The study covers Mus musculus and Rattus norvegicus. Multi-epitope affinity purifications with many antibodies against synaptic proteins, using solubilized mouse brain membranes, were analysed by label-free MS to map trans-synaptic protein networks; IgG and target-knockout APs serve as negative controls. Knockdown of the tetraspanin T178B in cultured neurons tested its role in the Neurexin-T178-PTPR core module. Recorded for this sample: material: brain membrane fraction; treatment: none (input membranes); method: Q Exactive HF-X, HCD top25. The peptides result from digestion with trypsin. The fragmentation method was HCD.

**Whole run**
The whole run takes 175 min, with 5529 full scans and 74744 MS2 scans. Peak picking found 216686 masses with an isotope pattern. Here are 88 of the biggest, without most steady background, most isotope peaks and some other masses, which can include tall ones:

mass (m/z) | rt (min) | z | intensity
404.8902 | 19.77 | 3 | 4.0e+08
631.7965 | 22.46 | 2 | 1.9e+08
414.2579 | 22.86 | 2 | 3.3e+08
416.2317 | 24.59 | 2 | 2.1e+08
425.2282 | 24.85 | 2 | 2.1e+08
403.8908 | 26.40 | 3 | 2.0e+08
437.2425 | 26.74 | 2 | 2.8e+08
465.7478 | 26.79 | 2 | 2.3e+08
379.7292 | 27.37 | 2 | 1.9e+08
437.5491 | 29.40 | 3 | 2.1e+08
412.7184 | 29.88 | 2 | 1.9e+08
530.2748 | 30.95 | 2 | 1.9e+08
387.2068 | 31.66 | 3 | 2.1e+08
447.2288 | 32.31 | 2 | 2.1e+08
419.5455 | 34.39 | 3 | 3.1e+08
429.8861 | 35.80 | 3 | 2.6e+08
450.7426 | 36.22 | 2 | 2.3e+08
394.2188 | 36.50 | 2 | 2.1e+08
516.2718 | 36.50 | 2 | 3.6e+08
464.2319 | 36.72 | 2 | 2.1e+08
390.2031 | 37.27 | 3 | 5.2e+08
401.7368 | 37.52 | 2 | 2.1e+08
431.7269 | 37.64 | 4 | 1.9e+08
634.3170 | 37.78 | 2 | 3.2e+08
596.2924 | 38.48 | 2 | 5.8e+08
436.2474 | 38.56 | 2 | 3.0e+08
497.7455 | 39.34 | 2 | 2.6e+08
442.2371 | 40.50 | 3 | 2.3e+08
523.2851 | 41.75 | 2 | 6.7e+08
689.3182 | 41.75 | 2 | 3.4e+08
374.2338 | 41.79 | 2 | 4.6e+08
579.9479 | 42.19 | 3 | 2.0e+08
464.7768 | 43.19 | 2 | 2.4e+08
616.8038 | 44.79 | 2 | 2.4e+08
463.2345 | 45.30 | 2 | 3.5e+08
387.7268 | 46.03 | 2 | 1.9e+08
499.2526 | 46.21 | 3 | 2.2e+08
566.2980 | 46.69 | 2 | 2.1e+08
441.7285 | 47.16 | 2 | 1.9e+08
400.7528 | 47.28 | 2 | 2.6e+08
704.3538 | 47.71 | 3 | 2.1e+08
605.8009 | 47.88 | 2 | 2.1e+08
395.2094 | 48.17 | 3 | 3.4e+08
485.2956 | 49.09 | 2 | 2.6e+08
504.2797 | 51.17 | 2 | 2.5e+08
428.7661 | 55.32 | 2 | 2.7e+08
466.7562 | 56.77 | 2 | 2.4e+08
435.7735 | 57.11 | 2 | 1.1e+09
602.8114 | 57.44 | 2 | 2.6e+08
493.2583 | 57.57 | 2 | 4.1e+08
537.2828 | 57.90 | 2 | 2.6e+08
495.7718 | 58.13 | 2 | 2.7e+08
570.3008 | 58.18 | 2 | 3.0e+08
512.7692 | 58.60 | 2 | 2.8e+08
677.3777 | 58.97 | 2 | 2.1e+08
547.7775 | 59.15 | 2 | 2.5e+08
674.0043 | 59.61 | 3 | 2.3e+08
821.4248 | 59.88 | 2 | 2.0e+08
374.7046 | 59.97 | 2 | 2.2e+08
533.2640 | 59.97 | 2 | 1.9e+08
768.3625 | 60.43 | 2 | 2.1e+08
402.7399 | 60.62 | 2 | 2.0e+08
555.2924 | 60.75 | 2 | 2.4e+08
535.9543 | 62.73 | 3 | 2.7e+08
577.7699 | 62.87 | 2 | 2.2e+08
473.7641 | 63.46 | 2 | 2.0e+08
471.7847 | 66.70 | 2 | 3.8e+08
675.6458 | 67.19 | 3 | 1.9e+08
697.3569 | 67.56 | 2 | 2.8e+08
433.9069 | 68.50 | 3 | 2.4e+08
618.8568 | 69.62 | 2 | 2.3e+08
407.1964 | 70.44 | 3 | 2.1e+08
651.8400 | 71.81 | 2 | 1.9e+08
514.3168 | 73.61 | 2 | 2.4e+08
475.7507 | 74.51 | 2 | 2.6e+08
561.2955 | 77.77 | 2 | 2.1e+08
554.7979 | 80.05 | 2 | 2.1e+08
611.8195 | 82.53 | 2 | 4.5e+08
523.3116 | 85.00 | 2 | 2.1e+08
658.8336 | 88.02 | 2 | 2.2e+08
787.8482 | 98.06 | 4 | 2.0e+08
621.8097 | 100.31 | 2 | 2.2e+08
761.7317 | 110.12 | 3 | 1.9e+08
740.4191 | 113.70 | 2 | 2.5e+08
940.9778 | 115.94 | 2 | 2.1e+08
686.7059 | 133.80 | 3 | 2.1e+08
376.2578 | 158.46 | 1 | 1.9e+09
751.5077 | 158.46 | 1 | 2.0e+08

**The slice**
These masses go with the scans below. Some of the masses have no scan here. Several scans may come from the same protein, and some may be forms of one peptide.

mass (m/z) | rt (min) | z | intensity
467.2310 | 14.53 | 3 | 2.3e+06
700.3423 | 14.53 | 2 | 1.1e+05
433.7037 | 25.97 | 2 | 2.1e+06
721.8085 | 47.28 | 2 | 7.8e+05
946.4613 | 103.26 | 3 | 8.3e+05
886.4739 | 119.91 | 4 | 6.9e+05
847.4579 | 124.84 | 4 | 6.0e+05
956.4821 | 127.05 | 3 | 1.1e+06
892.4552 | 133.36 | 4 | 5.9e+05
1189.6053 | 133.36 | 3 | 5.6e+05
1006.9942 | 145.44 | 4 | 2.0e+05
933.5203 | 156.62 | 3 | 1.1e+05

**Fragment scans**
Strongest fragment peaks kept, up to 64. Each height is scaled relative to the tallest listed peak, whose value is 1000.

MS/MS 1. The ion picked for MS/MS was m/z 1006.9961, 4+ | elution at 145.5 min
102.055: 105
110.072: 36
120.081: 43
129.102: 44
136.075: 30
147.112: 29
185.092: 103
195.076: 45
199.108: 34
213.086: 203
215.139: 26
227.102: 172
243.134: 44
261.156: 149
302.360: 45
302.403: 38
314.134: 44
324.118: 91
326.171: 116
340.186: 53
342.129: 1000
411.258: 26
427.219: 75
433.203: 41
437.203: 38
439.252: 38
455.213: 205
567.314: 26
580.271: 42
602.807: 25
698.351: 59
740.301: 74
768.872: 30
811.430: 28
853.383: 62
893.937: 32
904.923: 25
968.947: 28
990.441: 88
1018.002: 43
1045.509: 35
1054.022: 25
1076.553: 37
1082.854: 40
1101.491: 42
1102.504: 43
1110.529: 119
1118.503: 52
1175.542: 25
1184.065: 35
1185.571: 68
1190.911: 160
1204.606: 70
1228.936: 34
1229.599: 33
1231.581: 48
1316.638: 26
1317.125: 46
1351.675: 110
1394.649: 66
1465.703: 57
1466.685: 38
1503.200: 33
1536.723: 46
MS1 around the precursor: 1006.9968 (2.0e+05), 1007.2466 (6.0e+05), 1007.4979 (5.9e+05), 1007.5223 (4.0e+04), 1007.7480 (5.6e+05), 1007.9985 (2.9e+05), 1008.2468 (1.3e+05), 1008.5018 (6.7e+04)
Possible identities:
1. DPELPEVIQMLQHQFPSVQSNAAAYLQHLC[Carbamidomethyl]FGDNK, probable, 90%
Ions assigned: y1 (147.112), y2 (261.156), y4 (433.203), y5 (580.271), y6 (740.301), y7 (853.383), y8 (990.441), y9 (1118.503), y10 (1231.581), y11 (1394.649), y13 (1536.723), y13++ (768.872), y16++ (904.923), y17++ (968.947), y20++ (1110.529), y21++ (1184.065), y31+++ (1190.911), b2 (213.086), b3 (342.129), b4 (455.213), y1-H2O (129.102), y21-NH3++ (1175.542), b2-H2O (195.076), b3-H2O (324.118), b4-H2O (437.203), a2 (185.092), a3 (314.134), a4 (427.219), PE-CO internal (199.108), EL-CO internal (215.139), PE internal (227.102), EL internal (243.134), PEV internal (326.171), PEL internal (340.186), LPEV internal (439.252), PEVIQ internal (567.314), PEVIQM internal (698.351), E immonium (102.055), H immonium (110.072), F immonium (120.081), Y immonium (136.075)

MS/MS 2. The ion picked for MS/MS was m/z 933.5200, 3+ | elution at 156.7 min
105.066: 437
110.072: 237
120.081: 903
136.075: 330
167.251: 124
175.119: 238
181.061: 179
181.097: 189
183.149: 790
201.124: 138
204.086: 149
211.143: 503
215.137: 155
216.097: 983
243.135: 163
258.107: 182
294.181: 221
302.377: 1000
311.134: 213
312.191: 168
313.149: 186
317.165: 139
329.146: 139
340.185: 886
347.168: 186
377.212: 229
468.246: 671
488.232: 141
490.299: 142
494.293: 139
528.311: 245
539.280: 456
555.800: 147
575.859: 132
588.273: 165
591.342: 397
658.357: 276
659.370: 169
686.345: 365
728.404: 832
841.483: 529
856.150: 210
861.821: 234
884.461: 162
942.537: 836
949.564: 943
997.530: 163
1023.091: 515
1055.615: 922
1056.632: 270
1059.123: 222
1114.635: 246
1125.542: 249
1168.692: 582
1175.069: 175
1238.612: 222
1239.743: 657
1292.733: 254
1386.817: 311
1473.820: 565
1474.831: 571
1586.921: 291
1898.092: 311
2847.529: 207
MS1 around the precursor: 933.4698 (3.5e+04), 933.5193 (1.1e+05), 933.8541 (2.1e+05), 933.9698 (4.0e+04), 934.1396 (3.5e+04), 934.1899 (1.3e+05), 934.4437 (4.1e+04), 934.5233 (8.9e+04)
Possible identities:
1. SQPLEQAFPTLLSFAILTLHTITTR, confident, 99%
Ions assigned: y1 (175.119), y3 (377.212), y4 (490.299), y5 (591.342), y6 (728.404), y7 (841.483), y8 (942.537), y9 (1055.615), y9++ (528.311), y10 (1168.692), y11 (1239.743), y12 (1386.817), y13 (1473.820), y14 (1586.921), y17 (1898.092), y17++ (949.564), y18++ (1023.091), y23+++ (861.821), b2 (216.097), b3 (313.149), y10-H2O++ (575.859), PL-CO internal (183.149), LS internal (201.124), PL internal (211.143), TL internal (215.137), LE internal (243.135), EQ internal (258.107), PTL-H2O internal (294.181), EQA-H2O internal (311.134), PTL internal (312.191), EQA internal (329.146), PLE internal (340.185), QAF internal (347.168), QPLE internal (468.246), PLEQA internal (539.280), PTLLSF internal (659.370), PLEQAF internal (686.345), H immonium (110.072), F immonium (120.081), y9 iso1 (1056.632), y13 iso1 (1474.831)

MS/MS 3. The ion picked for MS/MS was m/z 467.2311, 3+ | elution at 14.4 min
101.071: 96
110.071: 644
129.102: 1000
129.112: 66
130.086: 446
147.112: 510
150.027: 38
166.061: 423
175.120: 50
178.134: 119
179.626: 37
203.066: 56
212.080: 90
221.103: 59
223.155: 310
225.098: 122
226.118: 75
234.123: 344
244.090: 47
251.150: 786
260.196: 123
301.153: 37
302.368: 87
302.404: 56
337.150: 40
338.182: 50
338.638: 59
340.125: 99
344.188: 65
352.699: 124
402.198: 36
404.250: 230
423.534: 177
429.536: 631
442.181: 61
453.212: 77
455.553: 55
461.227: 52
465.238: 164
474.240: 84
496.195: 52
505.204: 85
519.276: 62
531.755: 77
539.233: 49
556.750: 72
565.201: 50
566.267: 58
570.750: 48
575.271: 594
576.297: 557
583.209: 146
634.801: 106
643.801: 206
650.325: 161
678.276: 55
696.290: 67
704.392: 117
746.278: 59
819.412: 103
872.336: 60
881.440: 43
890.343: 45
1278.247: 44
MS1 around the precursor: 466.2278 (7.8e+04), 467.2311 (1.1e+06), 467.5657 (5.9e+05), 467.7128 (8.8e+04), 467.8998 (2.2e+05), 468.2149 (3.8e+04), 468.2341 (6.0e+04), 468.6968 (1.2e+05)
Possible identities:
1. LHSDQDKGDGSLK, confident, 99%
Ions assigned: y1 (147.112), y2 (260.196), y4 (404.250), y5 (519.276), y6 (576.297), y7 (704.392), y7++ (352.699), y8 (819.412), y9++ (474.240), y10++ (531.755), y11++ (575.271), y12++ (643.801), y12+++ (429.536), b2 (251.150), b3 (338.182), b4 (453.212), b6 (696.290), b11++ (570.750), y1-H2O (129.102), y1-NH3 (130.086), y7-NH3++ (344.188), y9-H2O++ (465.238), y11-H2O++ (566.267), y12-H2O++ (634.801), b6-H2O (678.276), a2 (223.155), prec-H2O+++ (461.227), SD internal (203.066), HS internal (225.098), DQ internal (244.090), DKG internal (301.153), HSD internal (340.125), Q immonium (101.071), H immonium (110.071)

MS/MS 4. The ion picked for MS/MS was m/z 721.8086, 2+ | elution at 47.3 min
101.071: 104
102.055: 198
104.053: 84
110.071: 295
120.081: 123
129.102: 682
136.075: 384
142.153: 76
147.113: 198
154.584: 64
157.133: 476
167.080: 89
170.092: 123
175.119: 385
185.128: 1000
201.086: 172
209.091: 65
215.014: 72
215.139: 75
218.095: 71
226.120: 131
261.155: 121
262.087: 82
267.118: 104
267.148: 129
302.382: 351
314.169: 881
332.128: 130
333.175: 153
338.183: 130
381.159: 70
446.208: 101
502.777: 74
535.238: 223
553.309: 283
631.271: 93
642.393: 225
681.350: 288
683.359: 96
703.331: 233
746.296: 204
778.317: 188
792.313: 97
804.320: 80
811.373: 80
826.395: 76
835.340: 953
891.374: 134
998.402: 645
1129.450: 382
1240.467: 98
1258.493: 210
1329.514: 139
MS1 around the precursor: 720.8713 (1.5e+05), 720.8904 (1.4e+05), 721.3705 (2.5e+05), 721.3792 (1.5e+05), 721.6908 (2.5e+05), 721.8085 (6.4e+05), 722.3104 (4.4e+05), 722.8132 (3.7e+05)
Possible identities:
1. LAEMYGGGESDKDA, confident, 99%
Ions assigned: y3 (333.175), y5 (535.238), y8 (778.317), y9 (835.340), y10 (998.402), y11 (1129.450), y12 (1258.493), y13 (1329.514), b2 (185.128), b3 (314.169), y12-H2O (1240.467), a2 (157.133), AE internal (201.086), AEM internal (332.128), E immonium (102.055), M immonium (104.053), Y immonium (136.075)

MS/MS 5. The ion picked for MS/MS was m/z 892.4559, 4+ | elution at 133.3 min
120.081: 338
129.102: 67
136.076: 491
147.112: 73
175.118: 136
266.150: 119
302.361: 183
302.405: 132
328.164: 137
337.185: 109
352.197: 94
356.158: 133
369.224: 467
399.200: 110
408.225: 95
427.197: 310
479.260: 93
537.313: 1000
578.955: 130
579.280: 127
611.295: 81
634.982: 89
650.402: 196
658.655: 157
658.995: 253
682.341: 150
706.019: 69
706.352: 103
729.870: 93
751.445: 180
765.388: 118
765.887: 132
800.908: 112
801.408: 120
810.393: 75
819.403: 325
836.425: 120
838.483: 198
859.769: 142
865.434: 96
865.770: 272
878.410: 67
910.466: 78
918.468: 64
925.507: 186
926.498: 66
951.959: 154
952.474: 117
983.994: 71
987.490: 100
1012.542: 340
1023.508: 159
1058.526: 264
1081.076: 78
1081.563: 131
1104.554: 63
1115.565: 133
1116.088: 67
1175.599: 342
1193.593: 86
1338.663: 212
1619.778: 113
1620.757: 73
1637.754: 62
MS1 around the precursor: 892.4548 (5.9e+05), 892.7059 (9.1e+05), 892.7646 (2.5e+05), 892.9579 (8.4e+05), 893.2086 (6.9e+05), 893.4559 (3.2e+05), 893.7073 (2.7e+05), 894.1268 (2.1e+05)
Possible identities:
1. EPFAPSLGSAFHLPDAPPAAAALYYSSSTLPAPPR, probable, 90%
Ions assigned: y1 (175.118), y3 (369.224), y5 (537.313), y6 (650.402), y7 (751.445), y8 (838.483), y9 (925.507), y10 (1012.542), y11 (1175.599), y12 (1338.663), b16++ (819.403), b20++ (987.490), b22++ (1058.526), y3-NH3 (352.197), b3-H2O (356.158), b4-H2O (427.197), b16-H2O (1619.778), b16-H2O++ (810.393), APP internal (266.150), APPA internal (337.185), PPAAA internal (408.225), PPAAAA internal (479.260), F immonium (120.081), Y immonium (136.076), y9 iso1 (926.498), b16-H2O iso1 (1620.757)

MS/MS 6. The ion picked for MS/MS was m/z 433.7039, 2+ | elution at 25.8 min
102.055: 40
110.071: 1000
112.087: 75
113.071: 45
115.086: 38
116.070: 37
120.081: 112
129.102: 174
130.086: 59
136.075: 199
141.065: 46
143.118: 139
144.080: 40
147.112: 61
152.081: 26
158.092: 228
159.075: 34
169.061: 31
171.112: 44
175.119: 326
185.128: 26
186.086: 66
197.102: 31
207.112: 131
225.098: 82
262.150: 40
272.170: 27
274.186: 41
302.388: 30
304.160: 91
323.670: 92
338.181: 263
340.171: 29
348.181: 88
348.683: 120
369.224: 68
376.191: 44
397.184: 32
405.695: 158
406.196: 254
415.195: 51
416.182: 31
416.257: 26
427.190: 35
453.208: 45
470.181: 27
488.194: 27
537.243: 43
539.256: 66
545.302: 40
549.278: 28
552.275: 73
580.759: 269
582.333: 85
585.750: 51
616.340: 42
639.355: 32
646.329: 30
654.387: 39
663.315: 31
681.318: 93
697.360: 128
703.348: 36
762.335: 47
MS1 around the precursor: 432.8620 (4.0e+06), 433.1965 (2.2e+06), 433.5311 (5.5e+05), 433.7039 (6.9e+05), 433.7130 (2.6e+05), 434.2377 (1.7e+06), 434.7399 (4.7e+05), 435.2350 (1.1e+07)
Possible identities:
1. NAEVDYR, confident, 99%
Ions assigned: y1 (175.119), y2 (338.181), y3 (453.208), y4 (552.275), y5 (681.318), b2 (186.086), b2-NH3 (169.061), a2 (158.092), E immonium (102.055), R-NH3 immonium (112.087), Y immonium (136.075)

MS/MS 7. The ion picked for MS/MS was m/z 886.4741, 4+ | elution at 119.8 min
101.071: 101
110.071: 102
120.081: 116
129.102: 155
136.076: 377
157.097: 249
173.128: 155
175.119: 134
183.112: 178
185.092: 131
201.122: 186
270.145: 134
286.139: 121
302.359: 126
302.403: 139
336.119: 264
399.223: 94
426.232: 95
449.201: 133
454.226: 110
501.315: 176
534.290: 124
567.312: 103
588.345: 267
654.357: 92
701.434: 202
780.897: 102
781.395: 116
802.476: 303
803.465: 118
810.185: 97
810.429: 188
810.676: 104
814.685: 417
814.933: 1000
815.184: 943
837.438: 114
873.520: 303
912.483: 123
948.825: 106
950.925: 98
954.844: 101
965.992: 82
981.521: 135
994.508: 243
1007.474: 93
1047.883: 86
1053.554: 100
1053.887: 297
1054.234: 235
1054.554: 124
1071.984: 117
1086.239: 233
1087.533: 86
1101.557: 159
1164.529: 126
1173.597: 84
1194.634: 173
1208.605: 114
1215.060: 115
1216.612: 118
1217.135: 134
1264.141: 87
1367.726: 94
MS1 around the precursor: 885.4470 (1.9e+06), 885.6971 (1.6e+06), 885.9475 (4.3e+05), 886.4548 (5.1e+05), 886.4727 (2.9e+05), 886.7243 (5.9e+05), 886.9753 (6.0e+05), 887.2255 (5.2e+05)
Possible identities:
1. VTSPPTVQSTISSSPIHQLSSTIGTYATLSPTKR, probable, 90%
Ions assigned: y1 (175.119), y4 (501.315), y5 (588.345), y6 (701.434), y7 (802.476), y8 (873.520), y11 (1194.634), y12++ (654.357), y17++ (912.483), y23++ (1216.612), y30+++ (1053.554), y31++++ (814.685), b2 (201.122), b8 (810.429), y24-H2O++ (1264.141), b2-H2O (183.112), b3-H2O (270.145), a2 (173.128), TSP internal (286.139), TLSP internal (399.223), PTVQ internal (426.232), Q immonium (101.071), H immonium (110.071), Y immonium (136.076), y31++++ iso1 (814.933), y31++++ iso2 (815.184), y30+++ iso1 (1053.887), y30+++ iso2 (1054.234), y30+++ iso3 (1054.554)

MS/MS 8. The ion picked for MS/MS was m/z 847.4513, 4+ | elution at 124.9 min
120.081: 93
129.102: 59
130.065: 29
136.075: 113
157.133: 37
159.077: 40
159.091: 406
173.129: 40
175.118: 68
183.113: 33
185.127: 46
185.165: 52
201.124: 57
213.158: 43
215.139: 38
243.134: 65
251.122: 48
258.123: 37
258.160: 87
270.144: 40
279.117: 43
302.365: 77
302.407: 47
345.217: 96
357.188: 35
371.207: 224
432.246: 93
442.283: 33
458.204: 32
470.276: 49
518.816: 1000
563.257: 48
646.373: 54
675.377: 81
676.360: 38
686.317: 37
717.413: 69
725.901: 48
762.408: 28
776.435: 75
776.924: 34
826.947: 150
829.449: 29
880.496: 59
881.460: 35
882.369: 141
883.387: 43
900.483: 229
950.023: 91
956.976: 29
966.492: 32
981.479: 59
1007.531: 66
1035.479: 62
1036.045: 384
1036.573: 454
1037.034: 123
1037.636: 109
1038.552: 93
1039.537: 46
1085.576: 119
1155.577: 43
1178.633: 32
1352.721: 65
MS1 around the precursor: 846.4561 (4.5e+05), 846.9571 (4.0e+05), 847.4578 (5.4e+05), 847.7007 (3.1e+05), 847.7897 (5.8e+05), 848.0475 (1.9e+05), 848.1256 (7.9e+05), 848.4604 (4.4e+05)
Relative to scan 7, this peptide measures about 156.09 Da lighter. Shared peaks include that scan's b2. Moved by the same mass: that scan's y4 to 345.217 (y3 here), y5 to 432.246 (y4 here), y7 to 646.373 (y6 here), y8 to 717.413 (y7 here), y11 to 1038.552 (y10 here).
Possible identities:
1. VTSPPTVQSTISSSPIHQLSSTIGTYATLSPTK, possible, 60%
Ions assigned: y3 (345.217), y4 (432.246), y6 (646.373), y7 (717.413), y8 (880.496), y10 (1038.552), b2 (201.124), y1-H2O (129.102), b2-H2O (183.113), b3-H2O (270.144), b10-NH3 (981.479), a2 (173.129), Y immonium (136.075)

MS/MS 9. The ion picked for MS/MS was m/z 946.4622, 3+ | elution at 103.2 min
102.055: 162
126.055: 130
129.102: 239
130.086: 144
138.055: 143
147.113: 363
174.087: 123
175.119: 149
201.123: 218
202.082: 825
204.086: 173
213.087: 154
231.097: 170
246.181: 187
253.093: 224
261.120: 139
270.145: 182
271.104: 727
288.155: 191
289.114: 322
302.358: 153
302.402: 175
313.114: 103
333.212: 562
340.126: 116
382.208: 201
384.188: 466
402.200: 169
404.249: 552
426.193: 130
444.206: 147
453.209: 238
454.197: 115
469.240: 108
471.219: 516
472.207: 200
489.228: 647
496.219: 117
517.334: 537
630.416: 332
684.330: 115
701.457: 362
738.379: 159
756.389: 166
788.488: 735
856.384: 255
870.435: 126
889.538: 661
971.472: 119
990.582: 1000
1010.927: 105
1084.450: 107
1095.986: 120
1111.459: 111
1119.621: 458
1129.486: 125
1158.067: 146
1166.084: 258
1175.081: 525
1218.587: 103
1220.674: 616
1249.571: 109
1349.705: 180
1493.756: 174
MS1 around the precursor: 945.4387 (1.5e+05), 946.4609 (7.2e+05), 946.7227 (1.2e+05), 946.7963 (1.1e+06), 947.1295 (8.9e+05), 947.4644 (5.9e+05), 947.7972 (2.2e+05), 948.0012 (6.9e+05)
Possible identities:
1. NSSLSPGLNTSNGDGSETETTSAILASVK, confident, 99%
Ions assigned: y1 (147.113), y2 (246.181), y3 (333.212), y4 (404.249), y5 (517.334), y6 (630.416), y7 (701.457), y8 (788.488), y9 (889.538), y10 (990.582), y11 (1119.621), y12 (1220.674), y13 (1349.705), y15 (1493.756), y24++ (1175.081), y25++ (1218.587), b2 (202.082), b3 (289.114), b4 (402.200), b5 (489.228), b8 (756.389), b9 (870.435), b10 (971.472), y1-H2O (129.102), y1-NH3 (130.086), y24-H2O++ (1166.084), b3-H2O (271.104), b4-H2O (384.188), b5-H2O (471.219), b5-NH3 (472.207), b8-H2O (738.379), a2 (174.087), a3 (261.120), SL internal (201.123), ET-H2O internal (213.087), ET internal (231.097), SSL-H2O internal (270.145), SSL internal (288.155), PGLN internal (382.208), E immonium (102.055)

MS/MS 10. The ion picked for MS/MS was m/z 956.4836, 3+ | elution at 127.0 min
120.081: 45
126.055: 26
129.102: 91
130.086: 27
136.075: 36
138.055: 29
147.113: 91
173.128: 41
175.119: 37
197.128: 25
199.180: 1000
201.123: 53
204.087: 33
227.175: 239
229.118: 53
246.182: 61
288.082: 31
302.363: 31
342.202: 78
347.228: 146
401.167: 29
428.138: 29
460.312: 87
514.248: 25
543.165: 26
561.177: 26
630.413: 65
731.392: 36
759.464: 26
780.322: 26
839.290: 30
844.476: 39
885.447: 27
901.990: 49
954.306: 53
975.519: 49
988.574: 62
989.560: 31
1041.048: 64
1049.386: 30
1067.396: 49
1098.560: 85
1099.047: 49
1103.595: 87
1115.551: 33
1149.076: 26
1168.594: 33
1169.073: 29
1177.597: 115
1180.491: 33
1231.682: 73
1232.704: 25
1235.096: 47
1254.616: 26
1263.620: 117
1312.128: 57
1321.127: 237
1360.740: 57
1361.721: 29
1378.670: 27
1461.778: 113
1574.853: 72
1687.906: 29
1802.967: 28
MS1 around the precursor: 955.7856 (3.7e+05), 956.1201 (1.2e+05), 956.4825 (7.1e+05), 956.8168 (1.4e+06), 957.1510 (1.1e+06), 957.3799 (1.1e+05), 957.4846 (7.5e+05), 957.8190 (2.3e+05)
Possible identities:
1. IIDGDGTDMFDIITEKDTQEGIITVK, confident, 99%
Ions assigned: y1 (147.113), y2 (246.182), y3 (347.228), y4 (460.312), y6 (630.413), y7 (759.464), y9 (988.574), y10 (1103.595), y11 (1231.682), y12 (1360.740), y13 (1461.778), y13++ (731.392), y14 (1574.853), y15++ (844.476), y16 (1802.967), y16++ (901.990), y17++ (975.519), y18++ (1041.048), y19++ (1098.560), y20++ (1149.076), y21++ (1177.597), y22++ (1235.096), y23++ (1263.620), y24++ (1321.127), b2 (227.175), b3 (342.202), b5 (514.248), b11 (1180.491), y1-H2O (129.102), y1-NH3 (130.086), y21-H2O++ (1168.594), y21-NH3++ (1169.073), y23-H2O++ (1254.616), y24-H2O++ (1312.128), a2 (199.180), TV-CO internal (173.128), TV internal (201.123), ID internal (229.118), DGD internal (288.082), IDGD internal (401.167), F immonium (120.081), y19++ iso1 (1099.047), y11 iso1 (1232.704), y12 iso1 (1361.721)

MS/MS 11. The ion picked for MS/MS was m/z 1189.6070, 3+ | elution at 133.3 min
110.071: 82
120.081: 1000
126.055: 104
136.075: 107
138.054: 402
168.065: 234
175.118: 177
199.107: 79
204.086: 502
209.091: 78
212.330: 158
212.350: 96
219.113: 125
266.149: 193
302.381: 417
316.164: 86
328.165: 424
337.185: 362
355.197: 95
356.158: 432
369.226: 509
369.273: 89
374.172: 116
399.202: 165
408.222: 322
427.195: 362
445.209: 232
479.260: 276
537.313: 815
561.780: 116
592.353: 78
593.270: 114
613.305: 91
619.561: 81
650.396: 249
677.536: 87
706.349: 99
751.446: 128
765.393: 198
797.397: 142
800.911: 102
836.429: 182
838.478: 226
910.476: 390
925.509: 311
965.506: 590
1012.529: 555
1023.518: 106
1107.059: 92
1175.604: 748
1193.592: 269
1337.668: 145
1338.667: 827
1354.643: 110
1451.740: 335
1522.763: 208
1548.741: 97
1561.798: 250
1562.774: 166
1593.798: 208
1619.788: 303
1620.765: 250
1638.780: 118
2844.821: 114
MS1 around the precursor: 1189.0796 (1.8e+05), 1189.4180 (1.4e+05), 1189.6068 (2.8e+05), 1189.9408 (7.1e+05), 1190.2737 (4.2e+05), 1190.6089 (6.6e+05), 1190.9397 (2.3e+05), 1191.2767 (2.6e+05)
The same neutral mass as scan 5, at another charge and at about the same time. The peaks in common include that scan's y5, y6, y7, y8, y9, y10, y11 and y12.
Possible identities:
1. EPFAPSLGSAFHLPDAPPAAAALYYSSSTLPAPPR, confident, 99%
Ions assigned: y1 (175.118), y3 (369.226), y5 (537.313), y6 (650.396), y7 (751.446), y8 (838.478), y9 (925.509), y10 (1012.529), y11 (1175.604), y12 (1338.667), y14 (1522.763), y15 (1593.798), y19++ (965.506), y22++ (1107.059), y31++ (1561.798), b3 (374.172), b4 (445.209), b14 (1451.740), b2-H2O (209.091), b3-H2O (356.158), b4-H2O (427.195), b15-H2O (1548.741), b16-H2O (1619.788), a2 (199.107), FA internal (219.113), APP internal (266.149), PFA internal (316.164), APPA internal (337.185), PSLG internal (355.197), PPAAA internal (408.222), PPAAAA internal (479.260), H immonium (110.071), F immonium (120.081), Y immonium (136.075), b16-H2O iso1 (1620.765)

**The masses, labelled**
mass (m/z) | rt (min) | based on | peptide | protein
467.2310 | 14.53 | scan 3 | LHSDQDKGDGSLK | Cdh10
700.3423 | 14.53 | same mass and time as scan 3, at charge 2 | LHSDQDKGDGSLK | Cdh10
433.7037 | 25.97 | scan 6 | NAEVDYR | Cdh10
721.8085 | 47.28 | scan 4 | LAEMYGGGESDKDA | Cdh10
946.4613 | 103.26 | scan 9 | NSSLSPGLNTSNGDGSETETTSAILASVK | Ctnnd2
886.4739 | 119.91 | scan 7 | VTSPPTVQSTISSSPIHQLSSTIGTYATLSPTKR | Ctnnd2
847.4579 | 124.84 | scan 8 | VTSPPTVQSTISSSPIHQLSSTIGTYATLSPTK (uncertain) | Ctnnd2, if the peptide is right
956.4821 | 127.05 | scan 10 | IIDGDGTDMFDIITEKDTQEGIITVK | Cdh10
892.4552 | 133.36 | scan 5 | EPFAPSLGSAFHLPDAPPAAAALYYSSSTLPAPPR | Ctnnd2
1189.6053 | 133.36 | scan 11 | EPFAPSLGSAFHLPDAPPAAAALYYSSSTLPAPPR | Ctnnd2
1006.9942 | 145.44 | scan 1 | DPELPEVIQMLQHQFPSVQSNAAAYLQHLC[Carbamidomethyl]FGDNK | Ctnnd2
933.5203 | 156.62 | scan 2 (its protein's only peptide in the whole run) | SQPLEQAFPTLLSFAILTLHTITTR | Pcdh17 (rests on one peptide)

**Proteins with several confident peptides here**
- Scans 1, 5, 7, 9 and 11: 4 peptides of Catenin delta-2 (Ctnnd2, O35927). These scans cover residues 28-56, 227-261, 328-361 and 546-580 of its 1247 residues. Scan 8 may belong here too.
- Scans 3, 4, 6 and 10: 4 peptides of Cadherin-10 (Cdh10, P70408). These scans cover residues 78-90, 301-333 and 775-788 of its 788 residues.